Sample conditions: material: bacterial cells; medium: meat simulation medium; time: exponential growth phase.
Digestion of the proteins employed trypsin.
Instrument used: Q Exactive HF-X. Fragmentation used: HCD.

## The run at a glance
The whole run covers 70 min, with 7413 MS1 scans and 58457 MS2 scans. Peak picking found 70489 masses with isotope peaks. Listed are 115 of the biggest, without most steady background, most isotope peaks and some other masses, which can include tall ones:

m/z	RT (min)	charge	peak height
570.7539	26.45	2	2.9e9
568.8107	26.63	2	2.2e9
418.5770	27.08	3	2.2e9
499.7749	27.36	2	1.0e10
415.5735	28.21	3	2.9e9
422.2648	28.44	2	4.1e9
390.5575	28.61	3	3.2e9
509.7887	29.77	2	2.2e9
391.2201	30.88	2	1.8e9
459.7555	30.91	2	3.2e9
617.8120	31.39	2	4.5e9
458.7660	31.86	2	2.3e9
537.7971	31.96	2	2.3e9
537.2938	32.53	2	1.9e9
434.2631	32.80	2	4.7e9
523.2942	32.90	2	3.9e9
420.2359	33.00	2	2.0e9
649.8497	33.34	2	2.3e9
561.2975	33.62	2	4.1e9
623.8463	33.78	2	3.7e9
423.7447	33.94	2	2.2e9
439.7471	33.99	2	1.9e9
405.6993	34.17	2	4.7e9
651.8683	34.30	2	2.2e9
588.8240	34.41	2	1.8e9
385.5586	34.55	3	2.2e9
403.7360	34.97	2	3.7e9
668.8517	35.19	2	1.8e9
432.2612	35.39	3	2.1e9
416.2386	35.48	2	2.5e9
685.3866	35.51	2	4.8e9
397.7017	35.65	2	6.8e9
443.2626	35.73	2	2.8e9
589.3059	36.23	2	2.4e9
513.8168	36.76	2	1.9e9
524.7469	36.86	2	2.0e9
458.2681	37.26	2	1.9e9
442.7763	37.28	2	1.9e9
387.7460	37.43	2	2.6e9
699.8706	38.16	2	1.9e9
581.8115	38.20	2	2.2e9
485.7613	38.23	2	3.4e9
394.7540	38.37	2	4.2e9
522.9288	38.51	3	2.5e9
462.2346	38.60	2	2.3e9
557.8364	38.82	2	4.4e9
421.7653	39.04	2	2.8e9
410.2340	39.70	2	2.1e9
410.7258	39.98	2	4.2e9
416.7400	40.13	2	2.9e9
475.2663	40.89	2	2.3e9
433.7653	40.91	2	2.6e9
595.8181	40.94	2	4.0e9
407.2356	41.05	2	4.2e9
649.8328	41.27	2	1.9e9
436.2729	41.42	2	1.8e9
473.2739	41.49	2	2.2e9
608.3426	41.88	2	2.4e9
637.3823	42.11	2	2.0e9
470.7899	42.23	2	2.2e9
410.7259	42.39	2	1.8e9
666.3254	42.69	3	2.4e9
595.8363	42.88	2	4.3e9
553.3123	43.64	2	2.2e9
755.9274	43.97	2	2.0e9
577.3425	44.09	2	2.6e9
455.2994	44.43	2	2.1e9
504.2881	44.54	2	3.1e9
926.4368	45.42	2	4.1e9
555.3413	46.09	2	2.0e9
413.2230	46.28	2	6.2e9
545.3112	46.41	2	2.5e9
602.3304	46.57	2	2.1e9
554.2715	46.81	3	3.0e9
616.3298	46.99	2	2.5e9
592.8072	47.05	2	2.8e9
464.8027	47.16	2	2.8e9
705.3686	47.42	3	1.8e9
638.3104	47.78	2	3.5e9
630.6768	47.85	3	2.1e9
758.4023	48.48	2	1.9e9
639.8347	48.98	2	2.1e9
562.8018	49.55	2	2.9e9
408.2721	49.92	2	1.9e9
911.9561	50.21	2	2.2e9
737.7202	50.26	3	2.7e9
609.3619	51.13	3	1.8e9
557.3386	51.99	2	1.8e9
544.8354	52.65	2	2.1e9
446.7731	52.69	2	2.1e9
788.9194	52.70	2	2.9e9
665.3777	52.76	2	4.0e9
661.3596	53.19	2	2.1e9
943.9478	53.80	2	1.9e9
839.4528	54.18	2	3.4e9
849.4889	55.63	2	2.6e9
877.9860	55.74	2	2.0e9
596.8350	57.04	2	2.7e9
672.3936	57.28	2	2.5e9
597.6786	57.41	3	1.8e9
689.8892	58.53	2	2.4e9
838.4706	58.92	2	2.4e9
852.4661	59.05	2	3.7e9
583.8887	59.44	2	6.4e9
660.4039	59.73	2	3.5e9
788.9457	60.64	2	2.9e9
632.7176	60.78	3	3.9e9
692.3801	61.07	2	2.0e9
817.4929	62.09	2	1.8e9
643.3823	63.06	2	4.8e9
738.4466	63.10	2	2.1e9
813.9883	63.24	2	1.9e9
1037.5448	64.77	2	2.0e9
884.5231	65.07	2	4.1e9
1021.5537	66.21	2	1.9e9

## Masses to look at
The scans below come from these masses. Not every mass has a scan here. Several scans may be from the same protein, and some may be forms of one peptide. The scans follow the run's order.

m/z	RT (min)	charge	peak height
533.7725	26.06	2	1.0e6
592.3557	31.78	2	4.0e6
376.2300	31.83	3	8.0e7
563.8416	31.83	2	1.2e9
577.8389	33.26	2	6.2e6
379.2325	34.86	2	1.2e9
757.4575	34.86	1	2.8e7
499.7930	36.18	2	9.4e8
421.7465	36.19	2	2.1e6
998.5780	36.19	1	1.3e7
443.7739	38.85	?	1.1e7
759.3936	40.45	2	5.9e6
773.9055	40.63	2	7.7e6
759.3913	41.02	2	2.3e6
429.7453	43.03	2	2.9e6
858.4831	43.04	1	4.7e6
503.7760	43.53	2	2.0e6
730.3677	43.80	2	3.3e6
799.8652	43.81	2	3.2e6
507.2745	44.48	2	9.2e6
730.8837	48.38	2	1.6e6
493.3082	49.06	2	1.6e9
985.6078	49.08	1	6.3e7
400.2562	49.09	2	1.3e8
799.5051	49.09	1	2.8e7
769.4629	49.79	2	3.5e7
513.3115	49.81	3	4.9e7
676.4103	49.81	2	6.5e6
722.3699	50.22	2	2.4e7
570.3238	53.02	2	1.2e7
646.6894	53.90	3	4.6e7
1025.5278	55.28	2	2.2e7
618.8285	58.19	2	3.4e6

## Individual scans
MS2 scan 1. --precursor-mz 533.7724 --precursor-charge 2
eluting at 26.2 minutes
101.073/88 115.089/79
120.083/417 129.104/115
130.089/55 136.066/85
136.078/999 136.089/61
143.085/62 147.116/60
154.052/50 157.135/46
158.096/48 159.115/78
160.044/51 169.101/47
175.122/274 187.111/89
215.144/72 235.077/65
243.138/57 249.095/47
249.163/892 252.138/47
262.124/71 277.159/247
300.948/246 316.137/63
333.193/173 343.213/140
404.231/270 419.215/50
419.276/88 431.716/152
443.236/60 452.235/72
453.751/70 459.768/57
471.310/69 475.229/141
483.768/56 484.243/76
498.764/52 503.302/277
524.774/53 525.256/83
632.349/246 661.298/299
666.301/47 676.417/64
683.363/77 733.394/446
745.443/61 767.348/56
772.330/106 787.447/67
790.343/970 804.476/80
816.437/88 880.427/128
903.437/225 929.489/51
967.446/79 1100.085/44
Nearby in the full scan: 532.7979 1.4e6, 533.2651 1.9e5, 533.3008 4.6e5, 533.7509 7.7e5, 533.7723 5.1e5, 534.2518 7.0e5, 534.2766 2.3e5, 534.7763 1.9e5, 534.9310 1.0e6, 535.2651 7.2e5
Matched peaks:
158.096: y1-NH3
159.115: a2
169.101: b2-H2O
175.122: y1
187.111: b2
316.137: b3-H2O
333.193: y3
404.231: y4
431.716: y8-H2O++
452.235: y9-CH4SO++
475.229: y9-H2O++
484.243: y9++
503.302: y5
525.256: precursor-NH3++
632.349: y6
733.394: y7
816.437: y8-CH4SO
880.427: y8
Assignment: VSM(+15.99)TEVAGTR 0.99

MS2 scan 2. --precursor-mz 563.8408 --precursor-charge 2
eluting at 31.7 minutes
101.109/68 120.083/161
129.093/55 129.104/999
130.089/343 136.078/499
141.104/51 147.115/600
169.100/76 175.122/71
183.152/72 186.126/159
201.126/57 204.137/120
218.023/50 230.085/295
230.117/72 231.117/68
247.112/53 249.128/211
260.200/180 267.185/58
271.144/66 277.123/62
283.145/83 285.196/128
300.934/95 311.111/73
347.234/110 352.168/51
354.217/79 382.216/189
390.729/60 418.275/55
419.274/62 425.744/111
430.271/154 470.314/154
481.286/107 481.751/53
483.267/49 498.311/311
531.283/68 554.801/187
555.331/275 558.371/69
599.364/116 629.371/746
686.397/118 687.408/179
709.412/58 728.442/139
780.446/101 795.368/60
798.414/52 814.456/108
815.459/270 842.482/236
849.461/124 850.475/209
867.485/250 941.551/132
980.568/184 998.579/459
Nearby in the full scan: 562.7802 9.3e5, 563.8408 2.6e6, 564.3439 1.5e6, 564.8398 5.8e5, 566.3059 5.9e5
Matched peaks:
101.109: a1
129.104: y1-H2O
130.089: y1-NH3
147.115: y1
169.100: b2-NH3
186.126: b2
201.126: internal SI
260.200: y2
267.185: b3-H2O
271.144: internal GVN
283.145: internal PNA
285.196: b3
347.234: y3
382.216: b4-NH3
390.729: b8++
418.275: y4
470.314: a5
481.286: b5-NH3
483.267: internal PNASI
498.311: b5
555.331: precursor-NH3++
629.371: y6
709.412: b7
728.442: y7
780.446: b8
842.482: y8
867.485: b9
941.551: y9
980.568: b10
998.579: y10
Assignment: KGVNVPNASIK 0.99

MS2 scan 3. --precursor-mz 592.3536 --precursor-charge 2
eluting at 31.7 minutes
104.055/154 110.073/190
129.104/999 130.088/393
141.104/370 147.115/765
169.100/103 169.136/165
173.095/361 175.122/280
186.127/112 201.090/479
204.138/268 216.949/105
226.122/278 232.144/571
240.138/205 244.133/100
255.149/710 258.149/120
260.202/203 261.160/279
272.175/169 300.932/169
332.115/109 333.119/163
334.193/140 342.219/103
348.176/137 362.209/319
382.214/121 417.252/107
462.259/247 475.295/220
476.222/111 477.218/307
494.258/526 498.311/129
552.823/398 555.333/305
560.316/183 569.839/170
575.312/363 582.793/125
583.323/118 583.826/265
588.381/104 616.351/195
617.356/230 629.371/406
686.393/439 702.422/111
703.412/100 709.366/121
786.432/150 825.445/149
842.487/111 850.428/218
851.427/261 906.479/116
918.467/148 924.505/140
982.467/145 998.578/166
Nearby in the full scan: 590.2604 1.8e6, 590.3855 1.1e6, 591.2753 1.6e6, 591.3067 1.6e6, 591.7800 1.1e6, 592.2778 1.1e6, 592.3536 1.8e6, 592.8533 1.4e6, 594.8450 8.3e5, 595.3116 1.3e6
Relative to scan 2, this peptide measures about 57.03 Da heavier. Recurring here: scan 2's y1, y2, y6, y8 and y10. Shifted by that mass: that scan's b3 to 342.219, b5 to 555.333, b9 to 924.505.
Matched peaks:
129.104: y1-H2O
130.088: y1-NH3
147.115: y1
186.127: b1
226.122: b2-NH3
258.149: y5-NH3++
260.202: y2
342.219: b3
382.214: internal VPNA
555.333: b5
629.371: y6
842.487: y8
924.505: b9
998.578: y10
Assignment: (+57.02)-KGVNVPNASIK 0.70; another sequence or form 0.30

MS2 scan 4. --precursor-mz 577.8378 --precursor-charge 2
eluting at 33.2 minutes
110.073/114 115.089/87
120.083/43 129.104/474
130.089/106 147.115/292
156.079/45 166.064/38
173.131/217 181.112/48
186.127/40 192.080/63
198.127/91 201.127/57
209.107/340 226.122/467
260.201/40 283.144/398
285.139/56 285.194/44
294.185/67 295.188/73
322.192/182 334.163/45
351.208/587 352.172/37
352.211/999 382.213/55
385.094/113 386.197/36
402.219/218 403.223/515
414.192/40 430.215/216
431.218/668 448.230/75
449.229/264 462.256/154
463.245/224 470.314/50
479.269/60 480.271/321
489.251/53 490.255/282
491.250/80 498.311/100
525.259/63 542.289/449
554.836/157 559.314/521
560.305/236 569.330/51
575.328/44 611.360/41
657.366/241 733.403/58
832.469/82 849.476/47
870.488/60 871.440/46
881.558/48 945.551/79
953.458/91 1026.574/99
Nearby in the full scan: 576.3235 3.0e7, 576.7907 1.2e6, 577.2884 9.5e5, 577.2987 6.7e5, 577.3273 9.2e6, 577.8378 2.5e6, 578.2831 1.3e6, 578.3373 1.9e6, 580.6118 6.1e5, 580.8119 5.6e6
Compared with scan 2, the neutral mass is about 27.99 Da heavier. Recurring here: that scan's b2, b3, b5, y1 and y2. Shifted by that mass: scan 2's y6 to 657.366, y8 to 870.488, y10 to 1026.574.
Matched peaks:
129.104: y1-H2O
130.089: y1-NH3
147.115: y1
186.127: b2
260.201: y2
285.194: b3
382.213: b4-NH3
470.314: a5
498.311: b5
569.330: precursor-NH3++
657.366: y6
870.488: y8
1026.574: y10
Assignment: KGVNVPNAS(+27.99)IK 0.70; another sequence or form 0.30

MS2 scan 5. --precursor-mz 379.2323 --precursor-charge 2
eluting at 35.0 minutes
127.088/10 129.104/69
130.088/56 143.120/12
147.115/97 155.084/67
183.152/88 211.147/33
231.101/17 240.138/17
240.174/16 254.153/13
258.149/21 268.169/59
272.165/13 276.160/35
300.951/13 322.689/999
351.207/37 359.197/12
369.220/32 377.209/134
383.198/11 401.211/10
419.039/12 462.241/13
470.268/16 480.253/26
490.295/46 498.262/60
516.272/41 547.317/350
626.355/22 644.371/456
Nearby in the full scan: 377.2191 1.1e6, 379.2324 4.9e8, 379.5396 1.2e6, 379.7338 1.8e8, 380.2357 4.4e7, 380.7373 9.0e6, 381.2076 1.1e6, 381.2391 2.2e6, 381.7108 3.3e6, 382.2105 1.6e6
Matched peaks:
127.088: internal PG-CO
129.104: y1-H2O
130.088: y1-NH3
147.115: y1
155.084: internal PG
183.152: a2
211.147: b2
231.101: internal TE
240.174: a3
254.153: internal GIT-H2O
258.149: y2-H2O
268.169: b3
272.165: internal GIT
276.160: y2
322.689: y6++
359.197: y3-H2O
369.220: internal PGIT
377.209: y3
401.211: internal GITE
490.295: y4
498.262: internal PGITE
547.317: y5
626.355: y6-H2O
644.371: y6
Assignment: LPGITEK 0.99

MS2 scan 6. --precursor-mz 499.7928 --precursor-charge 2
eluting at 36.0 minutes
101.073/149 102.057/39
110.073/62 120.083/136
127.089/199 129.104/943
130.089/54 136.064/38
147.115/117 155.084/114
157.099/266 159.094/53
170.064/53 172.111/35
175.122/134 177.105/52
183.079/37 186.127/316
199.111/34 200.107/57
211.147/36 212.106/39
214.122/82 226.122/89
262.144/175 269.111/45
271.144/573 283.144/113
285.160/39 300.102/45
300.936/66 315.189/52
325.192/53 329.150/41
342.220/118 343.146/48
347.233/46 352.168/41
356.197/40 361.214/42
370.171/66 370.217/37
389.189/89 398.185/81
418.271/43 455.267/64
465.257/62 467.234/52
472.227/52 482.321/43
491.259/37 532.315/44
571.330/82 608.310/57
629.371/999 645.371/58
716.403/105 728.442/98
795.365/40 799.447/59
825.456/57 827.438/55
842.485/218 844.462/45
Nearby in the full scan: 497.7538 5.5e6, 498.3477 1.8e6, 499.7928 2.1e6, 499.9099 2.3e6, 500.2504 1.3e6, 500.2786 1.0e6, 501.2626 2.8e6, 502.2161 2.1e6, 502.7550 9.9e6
Against scan 2, the neutral mass is about 128.10 Da lighter. Shared peaks include scan 2's y1, y3, y4, y6, y7 and y8. Moved by the same mass: that scan's b3 to 157.099 (b2 here), b5 to 370.217 (b4 here).
Matched peaks:
129.104: a2
130.089: y1-NH3
147.115: y1
157.099: b2
186.127: internal VN-CO
212.106: internal PN
214.122: internal VN
271.144: b3
283.144: internal PNA
315.189: y6++
342.220: a4
347.233: y3
370.217: b4
418.271: y4
532.315: y5
629.371: y6
728.442: y7
825.456: y8-NH3
842.485: y8
Assignment: GVNVPNASIK 0.99

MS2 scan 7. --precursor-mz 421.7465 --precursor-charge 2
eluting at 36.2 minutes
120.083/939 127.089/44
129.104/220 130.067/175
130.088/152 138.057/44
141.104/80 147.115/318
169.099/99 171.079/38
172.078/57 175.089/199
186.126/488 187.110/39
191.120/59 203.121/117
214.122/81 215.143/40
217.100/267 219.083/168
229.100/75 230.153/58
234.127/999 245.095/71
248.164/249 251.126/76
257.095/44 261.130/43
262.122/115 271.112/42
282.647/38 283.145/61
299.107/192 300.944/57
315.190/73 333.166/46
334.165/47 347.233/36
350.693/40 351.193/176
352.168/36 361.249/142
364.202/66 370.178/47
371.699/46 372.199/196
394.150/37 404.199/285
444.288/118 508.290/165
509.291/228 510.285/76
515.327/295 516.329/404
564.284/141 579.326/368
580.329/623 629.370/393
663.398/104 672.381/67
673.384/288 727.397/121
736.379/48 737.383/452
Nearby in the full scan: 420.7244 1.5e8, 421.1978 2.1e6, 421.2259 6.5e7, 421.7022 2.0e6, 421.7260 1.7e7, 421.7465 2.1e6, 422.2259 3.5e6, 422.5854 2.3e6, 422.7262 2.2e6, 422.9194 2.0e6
Matched peaks: -
Assignment: none found

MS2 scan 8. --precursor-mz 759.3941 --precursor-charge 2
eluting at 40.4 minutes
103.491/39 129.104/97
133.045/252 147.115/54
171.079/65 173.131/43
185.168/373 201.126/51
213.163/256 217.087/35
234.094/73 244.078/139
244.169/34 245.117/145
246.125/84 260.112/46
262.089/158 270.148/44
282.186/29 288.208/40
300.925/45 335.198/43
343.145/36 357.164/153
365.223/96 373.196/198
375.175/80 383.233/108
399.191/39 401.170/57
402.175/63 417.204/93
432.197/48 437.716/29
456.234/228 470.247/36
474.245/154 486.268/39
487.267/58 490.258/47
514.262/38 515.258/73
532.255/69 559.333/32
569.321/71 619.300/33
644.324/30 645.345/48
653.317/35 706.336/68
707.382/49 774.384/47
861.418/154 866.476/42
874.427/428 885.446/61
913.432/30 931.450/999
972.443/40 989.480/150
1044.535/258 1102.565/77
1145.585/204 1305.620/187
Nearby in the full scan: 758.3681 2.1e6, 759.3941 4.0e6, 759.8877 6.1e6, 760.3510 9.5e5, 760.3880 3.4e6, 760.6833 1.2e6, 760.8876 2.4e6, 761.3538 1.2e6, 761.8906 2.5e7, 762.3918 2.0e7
Matched peaks:
129.104: y1-H2O
133.045: immonium C(cam)
147.115: y1
185.168: a2
213.163: b2
217.087: internal SE
234.094: internal C(+57.02)T-CO
244.078: internal C(+57.02)T-H2O
260.112: internal VC(+57.02)
262.089: internal C(+57.02)T
357.164: internal C(+57.02)TI-H2O
373.196: b3
375.175: internal C(+57.02)TI
432.197: internal C(+57.02)TIG
437.716: y8++
456.234: b4-H2O
474.245: b4
490.258: y4
514.262: y10-NH3++
569.321: b5-H2O
619.300: y5
653.317: y12++
706.336: y6
874.427: y8
913.432: y9-H2O
931.450: y9
1044.535: y10
1145.585: y11
1305.620: y12
Assignment: IVC(+57.02)TIGPASES(+27.99)VEK 0.85; another sequence or form 0.15

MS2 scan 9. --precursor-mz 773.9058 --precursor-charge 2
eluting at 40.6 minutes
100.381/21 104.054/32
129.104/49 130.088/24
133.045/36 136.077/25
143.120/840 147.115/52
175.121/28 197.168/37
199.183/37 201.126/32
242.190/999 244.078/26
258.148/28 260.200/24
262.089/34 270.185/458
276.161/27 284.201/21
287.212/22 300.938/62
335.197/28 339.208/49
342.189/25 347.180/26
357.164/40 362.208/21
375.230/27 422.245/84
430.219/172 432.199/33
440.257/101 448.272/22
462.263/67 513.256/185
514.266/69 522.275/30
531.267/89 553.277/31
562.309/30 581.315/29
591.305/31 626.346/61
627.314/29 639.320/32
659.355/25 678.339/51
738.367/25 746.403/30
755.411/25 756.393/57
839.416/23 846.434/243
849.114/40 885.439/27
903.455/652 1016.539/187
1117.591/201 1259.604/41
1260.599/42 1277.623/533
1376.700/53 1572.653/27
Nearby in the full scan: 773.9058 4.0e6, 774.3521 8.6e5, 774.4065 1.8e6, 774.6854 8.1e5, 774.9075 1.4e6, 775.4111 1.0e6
Matched peaks:
129.104: y1-H2O
130.088: y1-NH3
133.045: immonium C(cam)
143.120: a1
147.115: y1
242.190: a2
244.078: internal C(+57.02)T-H2O
258.148: y2-H2O
262.089: internal C(+57.02)T
270.185: b2
276.161: y2
339.208: internal IGPA
375.230: y3
430.219: b3
432.199: internal C(+57.02)TIG
462.263: y4
513.256: b4-H2O
531.267: b4
591.305: y5
626.346: b5-H2O
639.320: y12++
678.339: y6
846.434: y8
885.439: y9-H2O
903.455: y9
1016.539: y10
1117.591: y11
1259.604: y12-H2O
1260.599: y12-NH3
1277.623: y12
1376.700: y13
Assignment: (+57.02)-IVC(+57.02)TIGPASESVEK 0.70; another sequence or form 0.30

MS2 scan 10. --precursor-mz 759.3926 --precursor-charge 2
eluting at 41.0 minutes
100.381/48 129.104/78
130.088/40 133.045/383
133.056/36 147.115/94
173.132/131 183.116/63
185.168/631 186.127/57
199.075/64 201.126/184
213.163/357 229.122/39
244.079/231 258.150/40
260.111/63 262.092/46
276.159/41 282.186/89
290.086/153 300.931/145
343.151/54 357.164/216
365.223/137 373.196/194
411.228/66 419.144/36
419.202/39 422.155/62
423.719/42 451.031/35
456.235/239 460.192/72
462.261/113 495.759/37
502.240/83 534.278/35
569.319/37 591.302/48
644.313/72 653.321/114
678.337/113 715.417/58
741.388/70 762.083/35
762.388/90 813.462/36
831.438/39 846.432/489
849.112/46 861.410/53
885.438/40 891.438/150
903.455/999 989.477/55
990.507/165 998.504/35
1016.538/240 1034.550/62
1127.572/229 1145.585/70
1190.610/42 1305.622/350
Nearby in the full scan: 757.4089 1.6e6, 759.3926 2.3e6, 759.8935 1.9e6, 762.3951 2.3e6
Same precursor as scan 8. A modification may sit on another residue here, which would move the fragments between the two sites. Recurring here: that scan's b2, b3, y1, y11 and y12.
Matched peaks:
129.104: y1-H2O
130.088: y1-NH3
133.045: immonium C(cam)
147.115: y1
185.168: a2
201.126: internal VE-CO
213.163: b2
229.122: internal VE
258.150: y2-H2O
260.111: internal VC(+57.02)
276.159: y2
290.086: internal C(+57.02)T(+27.99)
373.196: b3
423.719: y8++
460.192: internal C(+57.02)T(+27.99)IG
462.261: y4
502.240: b4
591.302: y5
644.313: y12-H2O++
678.337: y6
846.432: y8
885.438: y9-H2O
903.455: y9
1016.538: y10
1127.572: y11-H2O
1145.585: y11
1305.622: y12
Assignment: IVC(+57.02)T(+27.99)IGPASESVEK 0.90

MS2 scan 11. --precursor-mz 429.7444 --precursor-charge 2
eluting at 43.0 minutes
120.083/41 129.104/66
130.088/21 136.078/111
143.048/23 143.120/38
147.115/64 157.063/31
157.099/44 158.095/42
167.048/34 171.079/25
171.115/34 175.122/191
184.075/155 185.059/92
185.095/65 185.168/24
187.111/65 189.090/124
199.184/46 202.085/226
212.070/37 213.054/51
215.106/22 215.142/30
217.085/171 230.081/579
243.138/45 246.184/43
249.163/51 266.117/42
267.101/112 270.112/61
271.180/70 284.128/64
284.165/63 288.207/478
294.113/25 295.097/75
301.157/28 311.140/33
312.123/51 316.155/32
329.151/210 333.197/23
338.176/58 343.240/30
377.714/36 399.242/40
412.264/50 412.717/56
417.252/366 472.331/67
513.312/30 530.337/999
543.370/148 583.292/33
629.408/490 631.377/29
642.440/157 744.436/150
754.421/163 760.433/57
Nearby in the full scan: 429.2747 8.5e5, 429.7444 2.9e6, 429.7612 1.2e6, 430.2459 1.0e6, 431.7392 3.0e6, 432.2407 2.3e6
Matched peaks:
158.095: y1-NH3
175.122: y1
187.111: internal DV-CO
202.085: a2
212.070: b2-H2O
213.054: b2-NH3
215.106: internal DV
215.142: internal LE-CO
230.081: b2
243.138: internal LE
271.180: y2-NH3
288.207: y2
301.157: a3
311.140: b3-H2O
312.123: b3-NH3
329.151: b3
399.242: y3-H2O
417.252: y3
513.312: y4-NH3
530.337: y4
629.408: y5
744.436: y6
Assignment: NDVLEIR 0.99

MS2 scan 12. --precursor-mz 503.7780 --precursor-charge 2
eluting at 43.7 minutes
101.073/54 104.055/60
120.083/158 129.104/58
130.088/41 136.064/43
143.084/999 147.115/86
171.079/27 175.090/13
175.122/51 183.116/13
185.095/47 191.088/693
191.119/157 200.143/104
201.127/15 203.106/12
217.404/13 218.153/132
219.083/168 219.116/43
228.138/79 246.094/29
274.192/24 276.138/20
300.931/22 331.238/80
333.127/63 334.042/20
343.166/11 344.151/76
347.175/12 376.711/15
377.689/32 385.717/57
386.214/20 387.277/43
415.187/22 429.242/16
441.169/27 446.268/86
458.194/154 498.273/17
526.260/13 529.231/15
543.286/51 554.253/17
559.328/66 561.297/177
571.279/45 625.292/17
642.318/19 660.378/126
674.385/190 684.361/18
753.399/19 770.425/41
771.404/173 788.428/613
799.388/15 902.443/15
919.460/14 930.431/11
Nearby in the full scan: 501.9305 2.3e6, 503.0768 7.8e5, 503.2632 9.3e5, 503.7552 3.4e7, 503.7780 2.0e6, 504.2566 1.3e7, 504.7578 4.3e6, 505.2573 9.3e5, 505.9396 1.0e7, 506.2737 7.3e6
Matched peaks:
101.073: immonium Q
120.083: immonium F
175.122: y1
191.119: a2
219.116: b2
274.192: y2
347.175: b3
385.717: y7-H2O++
386.214: y7-NH3++
387.277: y3
559.328: y5
660.378: y6
770.425: y7-H2O
771.404: y7-NH3
Assignment: AFQTGDIVR 0.90

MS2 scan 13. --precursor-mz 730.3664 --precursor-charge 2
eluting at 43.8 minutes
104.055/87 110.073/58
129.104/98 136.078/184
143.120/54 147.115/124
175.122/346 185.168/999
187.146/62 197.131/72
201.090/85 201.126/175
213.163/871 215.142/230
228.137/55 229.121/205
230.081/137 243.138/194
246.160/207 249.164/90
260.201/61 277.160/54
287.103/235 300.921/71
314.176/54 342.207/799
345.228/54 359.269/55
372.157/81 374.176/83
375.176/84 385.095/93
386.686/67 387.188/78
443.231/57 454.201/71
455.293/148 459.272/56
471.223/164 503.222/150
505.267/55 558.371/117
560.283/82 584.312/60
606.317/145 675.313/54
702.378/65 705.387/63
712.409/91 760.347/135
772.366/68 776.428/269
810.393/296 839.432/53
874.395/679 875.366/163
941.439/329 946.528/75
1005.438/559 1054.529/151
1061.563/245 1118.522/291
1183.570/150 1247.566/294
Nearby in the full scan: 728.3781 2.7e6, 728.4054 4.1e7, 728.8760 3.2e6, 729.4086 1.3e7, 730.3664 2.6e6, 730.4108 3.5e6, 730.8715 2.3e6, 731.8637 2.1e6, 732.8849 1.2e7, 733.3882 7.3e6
Matched peaks:
104.055: immonium M
175.122: y1
185.168: a2
201.126: internal VE-CO
213.163: b2
215.142: internal EL-CO
229.121: internal VE
243.138: internal EL
246.160: y2
342.207: b3
345.228: y3
455.293: b4
459.272: y4
471.223: y9-CH4SO++
503.222: y9++
606.317: y5
760.347: y7
810.393: y8-CH4SO
874.395: y8
941.439: y9-CH4SO
1005.438: y9
1054.529: y10-CH4SO
1118.522: y10
1183.570: y11-CH4SO
1247.566: y11
Assignment: LVELMNN(-17.03)GM(+15.99)NVAR 0.65; LVELMN(-17.03)NGM(+15.99)NVAR 0.05; another sequence or form 0.30

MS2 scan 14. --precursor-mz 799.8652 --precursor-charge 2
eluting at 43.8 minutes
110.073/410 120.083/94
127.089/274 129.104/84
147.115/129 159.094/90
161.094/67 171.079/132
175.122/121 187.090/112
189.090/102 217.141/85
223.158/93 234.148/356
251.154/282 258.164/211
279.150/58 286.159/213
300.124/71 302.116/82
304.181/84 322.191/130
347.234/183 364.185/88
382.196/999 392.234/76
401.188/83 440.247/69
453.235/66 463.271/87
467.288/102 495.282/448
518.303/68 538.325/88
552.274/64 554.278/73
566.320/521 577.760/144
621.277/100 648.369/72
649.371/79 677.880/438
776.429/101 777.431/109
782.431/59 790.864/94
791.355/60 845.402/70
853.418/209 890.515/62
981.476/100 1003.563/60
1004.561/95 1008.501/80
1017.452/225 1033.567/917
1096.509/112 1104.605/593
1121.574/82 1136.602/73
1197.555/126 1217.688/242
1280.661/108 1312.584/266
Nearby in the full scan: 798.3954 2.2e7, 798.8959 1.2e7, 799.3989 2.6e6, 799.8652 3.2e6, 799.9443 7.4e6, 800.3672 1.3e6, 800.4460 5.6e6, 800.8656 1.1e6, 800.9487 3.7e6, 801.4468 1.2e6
Matched peaks:
110.073: immonium H
120.083: immonium F
175.122: y1
440.247: y4
577.760: y10++
621.277: y11++
790.864: precursor-H2O++
791.355: precursor-NH3++
845.402: y7
1017.452: y9
Assignment: LN(-17.03)FSHGDFEEHGAR 0.40; another sequence or form 0.60

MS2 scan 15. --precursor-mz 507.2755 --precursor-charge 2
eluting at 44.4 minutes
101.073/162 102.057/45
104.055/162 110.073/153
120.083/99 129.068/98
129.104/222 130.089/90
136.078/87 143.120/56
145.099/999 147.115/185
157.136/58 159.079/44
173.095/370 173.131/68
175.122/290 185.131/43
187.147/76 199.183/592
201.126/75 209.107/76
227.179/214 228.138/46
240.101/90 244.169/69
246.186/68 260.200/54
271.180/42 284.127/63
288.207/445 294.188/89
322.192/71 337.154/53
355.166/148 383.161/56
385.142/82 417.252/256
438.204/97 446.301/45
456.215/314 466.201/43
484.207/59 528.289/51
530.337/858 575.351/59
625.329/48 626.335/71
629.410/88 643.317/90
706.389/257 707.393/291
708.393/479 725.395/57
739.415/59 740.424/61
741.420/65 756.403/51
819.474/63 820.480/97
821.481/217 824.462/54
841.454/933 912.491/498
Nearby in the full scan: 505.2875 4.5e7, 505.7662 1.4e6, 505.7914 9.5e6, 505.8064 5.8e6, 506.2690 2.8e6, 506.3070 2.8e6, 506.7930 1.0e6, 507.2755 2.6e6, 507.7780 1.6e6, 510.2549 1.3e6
Relative to scan 11, the neutral mass is about 155.06 Da heavier. The peaks in common include that scan's y1, y2, y3, y4 and y5. Shifted by that mass: scan 11's b2 to 385.142 (b4 here), b3 to 484.207 (b5 here).
Matched peaks:
102.057: immonium E
145.099: a2
173.095: b2
175.122: y1
271.180: y2-NH3
288.207: y2
383.161: internal AN(-17.03)DV
385.142: b4
417.252: y3
456.215: a5
466.201: b5-H2O
484.207: b5
530.337: y4
629.410: y5
841.454: y7
912.491: y8
Assignment: TAN(-17.03)DVLEIR 0.75; another sequence or form 0.25

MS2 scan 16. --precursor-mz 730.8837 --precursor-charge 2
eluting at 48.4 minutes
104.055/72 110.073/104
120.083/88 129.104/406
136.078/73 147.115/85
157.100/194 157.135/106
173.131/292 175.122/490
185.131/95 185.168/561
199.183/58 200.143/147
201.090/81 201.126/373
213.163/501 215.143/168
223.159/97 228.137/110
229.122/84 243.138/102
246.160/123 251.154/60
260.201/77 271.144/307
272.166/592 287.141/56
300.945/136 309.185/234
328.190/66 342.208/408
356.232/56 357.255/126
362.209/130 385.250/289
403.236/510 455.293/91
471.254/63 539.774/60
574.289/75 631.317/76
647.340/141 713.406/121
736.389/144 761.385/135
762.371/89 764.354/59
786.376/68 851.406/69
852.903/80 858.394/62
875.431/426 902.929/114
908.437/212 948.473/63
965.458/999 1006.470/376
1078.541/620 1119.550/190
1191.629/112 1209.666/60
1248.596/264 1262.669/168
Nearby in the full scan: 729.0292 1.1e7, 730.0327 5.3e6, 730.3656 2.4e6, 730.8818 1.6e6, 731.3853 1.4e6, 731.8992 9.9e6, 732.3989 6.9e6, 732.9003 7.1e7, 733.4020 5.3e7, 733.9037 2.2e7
Matched peaks:
104.055: immonium M
175.122: y1
185.168: a2
213.163: b2
246.160: y2
342.208: b3
455.293: b4
647.340: y6
761.385: y7
858.394: y8-NH3
875.431: y8
1006.470: y9
1119.550: y10
1248.596: y11
Assignment: LVELMNNGMNVAR 0.99

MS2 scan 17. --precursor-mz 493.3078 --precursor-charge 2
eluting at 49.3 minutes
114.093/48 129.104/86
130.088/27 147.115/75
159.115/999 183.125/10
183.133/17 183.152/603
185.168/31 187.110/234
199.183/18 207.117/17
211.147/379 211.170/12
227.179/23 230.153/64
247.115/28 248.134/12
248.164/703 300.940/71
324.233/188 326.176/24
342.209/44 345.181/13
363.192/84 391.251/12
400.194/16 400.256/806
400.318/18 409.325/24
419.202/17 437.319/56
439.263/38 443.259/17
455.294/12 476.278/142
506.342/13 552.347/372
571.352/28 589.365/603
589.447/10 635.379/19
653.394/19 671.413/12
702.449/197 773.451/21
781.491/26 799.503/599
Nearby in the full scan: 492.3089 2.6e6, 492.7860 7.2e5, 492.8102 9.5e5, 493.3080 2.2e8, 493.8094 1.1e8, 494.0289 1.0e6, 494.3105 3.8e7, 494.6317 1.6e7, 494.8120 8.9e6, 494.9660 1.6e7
Matched peaks:
129.104: y1-H2O
130.088: y1-NH3
147.115: y1
159.115: a2
183.152: internal PI-CO
187.110: b2
199.183: internal IL-CO
211.147: internal PI
227.179: internal IL
230.153: y2-H2O
248.164: y2
324.233: internal PIL
342.209: internal LLD
345.181: y3-H2O
363.192: y3
391.251: y7-H2O++
400.256: y7++
437.319: internal PILL
443.259: internal LLDT
455.294: internal ILLD
476.278: y4
552.347: internal PILLD
571.352: y5-H2O
589.365: y5
653.394: internal PILLDT
702.449: y6
781.491: y7-H2O
799.503: y7
Assignment: SVPILLDTK 0.99

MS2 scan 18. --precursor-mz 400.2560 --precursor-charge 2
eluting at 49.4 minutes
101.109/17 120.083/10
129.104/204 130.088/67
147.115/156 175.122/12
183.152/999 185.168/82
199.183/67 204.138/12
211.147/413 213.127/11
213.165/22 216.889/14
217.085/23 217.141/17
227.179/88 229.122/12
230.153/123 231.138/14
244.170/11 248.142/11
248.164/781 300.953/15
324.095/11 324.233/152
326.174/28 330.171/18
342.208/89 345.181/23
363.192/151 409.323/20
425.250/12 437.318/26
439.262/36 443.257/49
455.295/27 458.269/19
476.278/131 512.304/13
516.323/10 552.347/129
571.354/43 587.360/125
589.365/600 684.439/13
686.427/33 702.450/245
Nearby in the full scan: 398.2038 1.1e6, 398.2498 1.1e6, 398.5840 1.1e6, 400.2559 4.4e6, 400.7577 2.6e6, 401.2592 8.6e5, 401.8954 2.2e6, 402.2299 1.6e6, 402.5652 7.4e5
Against scan 17, this peptide measures about 186.10 Da lighter. The two peak together, so the shorter may have broken off the longer in the ion source. The peaks in common include that scan's y1, y2, y3, y4, y5 and y6.
Matched peaks:
101.109: immonium K
129.104: y1-H2O
130.088: y1-NH3
147.115: y1
183.152: a2
199.183: internal IL-CO
211.147: b2
217.085: internal DT
227.179: internal IL
229.122: internal LD
230.153: y2-H2O
231.138: y2-NH3
248.164: y2
324.233: b3
330.171: internal LDT
342.208: internal LLD
345.181: y3-H2O
363.192: y3
409.323: a4
437.318: b4
443.257: internal LLDT
455.295: internal ILLD
458.269: y4-H2O
476.278: y4
552.347: b5
571.354: y5-H2O
589.365: y5
684.439: y6-H2O
702.450: y6
Assignment: PILLDTK 0.99

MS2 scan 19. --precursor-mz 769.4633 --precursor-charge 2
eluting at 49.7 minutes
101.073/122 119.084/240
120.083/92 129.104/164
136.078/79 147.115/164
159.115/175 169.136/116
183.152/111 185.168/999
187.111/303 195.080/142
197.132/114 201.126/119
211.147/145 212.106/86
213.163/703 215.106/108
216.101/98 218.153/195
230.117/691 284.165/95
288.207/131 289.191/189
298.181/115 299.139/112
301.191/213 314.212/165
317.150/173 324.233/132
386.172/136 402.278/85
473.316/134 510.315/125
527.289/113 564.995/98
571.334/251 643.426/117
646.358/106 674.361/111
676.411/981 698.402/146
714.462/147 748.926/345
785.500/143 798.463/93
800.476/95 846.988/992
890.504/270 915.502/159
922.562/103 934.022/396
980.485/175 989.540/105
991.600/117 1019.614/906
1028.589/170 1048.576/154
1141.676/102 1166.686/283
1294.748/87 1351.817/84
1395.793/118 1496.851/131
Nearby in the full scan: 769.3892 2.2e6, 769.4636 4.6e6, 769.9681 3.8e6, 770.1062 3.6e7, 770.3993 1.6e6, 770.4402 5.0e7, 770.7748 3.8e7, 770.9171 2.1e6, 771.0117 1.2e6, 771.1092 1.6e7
Relative to scan 17, the neutral mass is about 552.31 Da heavier. Recurring here: scan 17's b2. Moved by the same mass: scan 17's y2 to 800.476 (y7 here), y3 to 915.502 (y8 here), y4 to 1028.589 (y9 here), y5 to 1141.676 (y10 here), y7 to 1351.817 (y12 here).
Matched peaks:
159.115: a2
187.111: b2
284.165: b3
288.207: y2
571.334: y5
676.411: y12++
800.476: y7
915.502: y8
1028.589: y9
1141.676: y10
1351.817: y12
Assignment: SVPILLDTKGPEIR 0.99
Looks chimeric with: IVTQSSPVTTQFPHAAGIALAAK, 3+, precursor 770.11. Ions: y1 147.115, b2 213.163, y2 218.153, y3 289.191, b3 314.212, y4 402.278, y5 473.316, y7 643.426, y8 714.462, y9 785.500, y10 922.562, y11 1019.614, y12 1166.686, y13 1294.748, y14 1395.793, y15 1496.851

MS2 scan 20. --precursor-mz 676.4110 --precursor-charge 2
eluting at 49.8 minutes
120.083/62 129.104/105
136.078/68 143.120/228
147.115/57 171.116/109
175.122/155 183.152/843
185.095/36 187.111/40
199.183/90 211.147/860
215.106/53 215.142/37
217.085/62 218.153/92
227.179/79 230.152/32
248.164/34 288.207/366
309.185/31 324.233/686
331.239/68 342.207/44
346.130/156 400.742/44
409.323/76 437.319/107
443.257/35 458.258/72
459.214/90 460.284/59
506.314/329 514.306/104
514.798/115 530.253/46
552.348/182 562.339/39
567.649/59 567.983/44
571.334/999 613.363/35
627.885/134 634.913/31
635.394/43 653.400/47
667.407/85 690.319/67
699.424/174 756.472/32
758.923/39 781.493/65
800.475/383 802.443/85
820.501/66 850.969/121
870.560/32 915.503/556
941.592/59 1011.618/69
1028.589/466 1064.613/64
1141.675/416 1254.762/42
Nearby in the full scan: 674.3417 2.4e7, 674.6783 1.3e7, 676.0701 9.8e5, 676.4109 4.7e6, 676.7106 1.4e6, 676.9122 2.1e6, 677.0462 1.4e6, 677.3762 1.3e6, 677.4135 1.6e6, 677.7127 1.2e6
Against scan 19, the neutral mass is about 186.10 Da lighter. The two peak together, so the shorter may have broken off the longer in the ion source. The peaks in common include that scan's y2, y5, y7, y8, y9 and y10.
Matched peaks:
175.122: y1
183.152: a2
199.183: internal IL-CO
211.147: b2
217.085: internal DT
227.179: internal IL
230.152: internal TK
288.207: y2
324.233: b3
342.207: internal LLD
400.742: y7++
409.323: a4
437.319: b4
443.257: internal LLDT
458.258: y8++
514.306: y4
514.798: y9++
552.348: b5
562.339: y10-H2O++
571.334: y5
627.885: y11++
653.400: b6
667.407: precursor-H2O++
699.424: y6
781.493: b7
800.475: y7
820.501: b8-H2O
915.503: y8
1028.589: y9
1064.613: b10
1141.675: y10
1254.762: y11
Assignment: PILLDTKGPEIR 0.99

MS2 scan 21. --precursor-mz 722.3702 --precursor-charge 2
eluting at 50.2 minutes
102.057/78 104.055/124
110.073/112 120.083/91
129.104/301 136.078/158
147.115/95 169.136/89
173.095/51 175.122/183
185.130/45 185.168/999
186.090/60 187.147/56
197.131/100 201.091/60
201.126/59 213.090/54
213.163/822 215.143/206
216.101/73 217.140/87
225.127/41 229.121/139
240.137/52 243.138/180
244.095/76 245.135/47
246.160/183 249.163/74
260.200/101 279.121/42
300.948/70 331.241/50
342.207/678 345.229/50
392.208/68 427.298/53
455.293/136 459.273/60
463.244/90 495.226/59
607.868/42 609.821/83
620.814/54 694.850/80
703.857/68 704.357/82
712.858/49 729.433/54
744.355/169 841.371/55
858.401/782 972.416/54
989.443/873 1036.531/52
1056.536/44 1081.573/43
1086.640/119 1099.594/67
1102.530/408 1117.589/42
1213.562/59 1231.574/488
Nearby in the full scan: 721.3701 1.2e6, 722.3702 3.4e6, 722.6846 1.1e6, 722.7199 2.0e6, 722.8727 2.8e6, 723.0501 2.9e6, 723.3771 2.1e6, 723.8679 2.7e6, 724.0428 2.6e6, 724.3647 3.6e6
Against scan 16, the neutral mass is about 17.03 Da lighter. Shared peaks include that scan's b2, b3, b4, y1 and y2. Shifted by that mass: that scan's y7 to 744.355, y8 to 858.401, y9 to 989.443, y10 to 1102.530, y11 to 1231.574.
Matched peaks:
102.057: immonium E
104.055: immonium M
175.122: y1
185.168: a2
201.126: internal VE-CO
213.163: b2
215.143: internal EL-CO
217.140: internal LM-CO
225.127: internal EL-H2O
229.121: internal VE
243.138: internal EL
245.135: internal LM
246.160: y2
342.207: b3
345.229: y3
427.298: a4
455.293: b4
459.273: y4
495.226: y9++
744.355: y7
841.371: y8-NH3
858.401: y8
972.416: y9-NH3
989.443: y9
1102.530: y10
1213.562: y11-H2O
1231.574: y11
Assignment: LVELMNN(-17.03)GMNVAR 0.60; LVELMN(-17.03)NGMNVAR 0.05; another sequence or form 0.35

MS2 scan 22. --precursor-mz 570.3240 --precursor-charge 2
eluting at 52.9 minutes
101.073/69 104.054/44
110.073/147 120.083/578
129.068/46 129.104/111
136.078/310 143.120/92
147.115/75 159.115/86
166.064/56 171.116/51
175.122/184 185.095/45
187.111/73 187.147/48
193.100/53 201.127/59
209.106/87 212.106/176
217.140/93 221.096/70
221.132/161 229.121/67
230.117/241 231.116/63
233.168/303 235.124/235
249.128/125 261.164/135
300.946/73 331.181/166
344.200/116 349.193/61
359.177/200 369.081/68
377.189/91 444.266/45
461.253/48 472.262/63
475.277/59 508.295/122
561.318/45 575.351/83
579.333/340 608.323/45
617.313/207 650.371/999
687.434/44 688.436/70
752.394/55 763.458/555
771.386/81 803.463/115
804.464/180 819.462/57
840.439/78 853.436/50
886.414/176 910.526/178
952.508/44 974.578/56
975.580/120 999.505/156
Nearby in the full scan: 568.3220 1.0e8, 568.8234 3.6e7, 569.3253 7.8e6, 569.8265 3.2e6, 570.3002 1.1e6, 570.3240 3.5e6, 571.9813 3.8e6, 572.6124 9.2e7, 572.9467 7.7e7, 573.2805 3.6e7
Matched peaks:
101.073: a2
120.083: immonium F
129.068: b2
175.122: y1
212.106: b3-H2O
221.132: internal TF-CO
230.117: b3
231.116: internal TF-H2O
233.168: internal FI-CO
249.128: internal TF
261.164: internal FI
349.193: a4
359.177: b4-H2O
377.189: b4
472.262: b5-H2O
508.295: y4
561.318: precursor-H2O++
579.333: y5
650.371: y6
763.458: y7
910.526: y8
Assignment: GATFIAASFVR 0.99

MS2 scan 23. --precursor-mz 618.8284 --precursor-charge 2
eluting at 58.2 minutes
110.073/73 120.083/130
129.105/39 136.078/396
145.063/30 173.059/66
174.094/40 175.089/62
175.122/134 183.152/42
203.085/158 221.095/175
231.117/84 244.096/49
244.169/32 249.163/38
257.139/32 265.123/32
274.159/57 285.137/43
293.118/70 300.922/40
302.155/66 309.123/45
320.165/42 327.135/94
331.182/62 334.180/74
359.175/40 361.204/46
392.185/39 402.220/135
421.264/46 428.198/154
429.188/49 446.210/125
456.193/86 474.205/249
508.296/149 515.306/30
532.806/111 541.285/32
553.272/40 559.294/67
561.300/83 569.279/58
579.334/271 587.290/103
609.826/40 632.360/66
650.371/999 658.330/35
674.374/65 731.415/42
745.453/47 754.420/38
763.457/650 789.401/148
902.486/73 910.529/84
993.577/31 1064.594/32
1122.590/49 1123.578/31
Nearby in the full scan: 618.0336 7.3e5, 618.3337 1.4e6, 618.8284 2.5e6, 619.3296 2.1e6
Relative to scan 22, the neutral mass is about 97.01 Da heavier. The peaks in common include scan 22's y1, y4, y5, y6, y7 and y8. Moved by the same mass: that scan's b3 to 327.135 (b4 here), b4 to 474.205 (b5 here).
Matched peaks:
120.083: immonium F
175.122: y1
302.155: internal ATF-H2O
309.123: b4-H2O
320.165: internal ATF
327.135: b4
334.180: internal SFV
421.264: y3
446.210: a5
456.193: b5-H2O
474.205: b5
508.296: y4
532.806: y10-H2O++
559.294: a6
569.279: b6-H2O
579.334: y5
587.290: b6
609.826: precursor-H2O++
632.360: y6-H2O
650.371: y6
658.330: b7
745.453: y7-H2O
763.457: y7
910.529: y8
Assignment: N(-17.03)GATFIAASFVR 0.70; another sequence or form 0.30

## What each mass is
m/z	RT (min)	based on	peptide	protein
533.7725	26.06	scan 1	VSM(+15.99)TEVAGTR	pyk
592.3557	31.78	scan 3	(+57.02)-KGVNVPNASIK (uncertain)	pyk, if the peptide is right
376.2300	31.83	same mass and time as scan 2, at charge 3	KGVNVPNASIK	pyk
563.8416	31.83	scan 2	KGVNVPNASIK	pyk
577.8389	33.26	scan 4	KGVNVPNAS(+27.99)IK (uncertain)	pyk, if the peptide is right
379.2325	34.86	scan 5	LPGITEK	pyk
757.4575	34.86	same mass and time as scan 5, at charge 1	LPGITEK	pyk
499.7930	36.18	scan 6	GVNVPNASIK	pyk
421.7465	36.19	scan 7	unknown	-
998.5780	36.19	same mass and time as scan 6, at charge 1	GVNVPNASIK	pyk
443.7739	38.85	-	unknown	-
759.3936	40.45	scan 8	IVC(+57.02)TIGPASES(+27.99)VEK	pyk
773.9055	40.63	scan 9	(+57.02)-IVC(+57.02)TIGPASESVEK (uncertain)	pyk, if the peptide is right
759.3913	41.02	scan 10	IVC(+57.02)T(+27.99)IGPASESVEK	pyk
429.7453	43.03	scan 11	NDVLEIR	pyk
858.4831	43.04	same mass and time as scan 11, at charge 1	NDVLEIR	pyk
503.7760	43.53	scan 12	AFQTGDIVR	pyk
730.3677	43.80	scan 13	LVELMNN(-17.03)GM(+15.99)NVAR (uncertain)	pyk, if the peptide is right
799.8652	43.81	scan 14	LN(-17.03)FSHGDFEEHGAR (only a guess)	pyk, if the peptide is right
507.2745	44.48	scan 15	TAN(-17.03)DVLEIR (uncertain)	pyk, if the peptide is right
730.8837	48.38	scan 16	LVELMNNGMNVAR	pyk
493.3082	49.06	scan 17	SVPILLDTK	pyk
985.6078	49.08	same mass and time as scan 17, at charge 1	SVPILLDTK	pyk
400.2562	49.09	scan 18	PILLDTK	pyk
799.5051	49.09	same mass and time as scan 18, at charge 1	PILLDTK	pyk
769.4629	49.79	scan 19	SVPILLDTKGPEIR	pyk
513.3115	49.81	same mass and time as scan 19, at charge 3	SVPILLDTKGPEIR	pyk
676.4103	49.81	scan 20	PILLDTKGPEIR	pyk
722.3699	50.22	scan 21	LVELMNN(-17.03)GMNVAR (uncertain)	pyk, if the peptide is right
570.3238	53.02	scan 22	GATFIAASFVR	pyk
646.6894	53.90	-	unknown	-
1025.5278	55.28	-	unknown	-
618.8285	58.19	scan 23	N(-17.03)GATFIAASFVR (uncertain)	pyk, if the peptide is right

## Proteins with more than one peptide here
- Scans 1, 2, 5, 6, 8, 10, 11, 12, 16, 17, 18, 19, 20 and 22: 13 peptides of Pyruvate kinase (pyk, A0A1D2LXA8). These scans cover residues 6-32, 60-73, 84-102, 157-174, 186-196 and 199-205 of its 474 residues. Scans 3, 4, 9, 13, 14, 15, 21 and 23 may belong here too.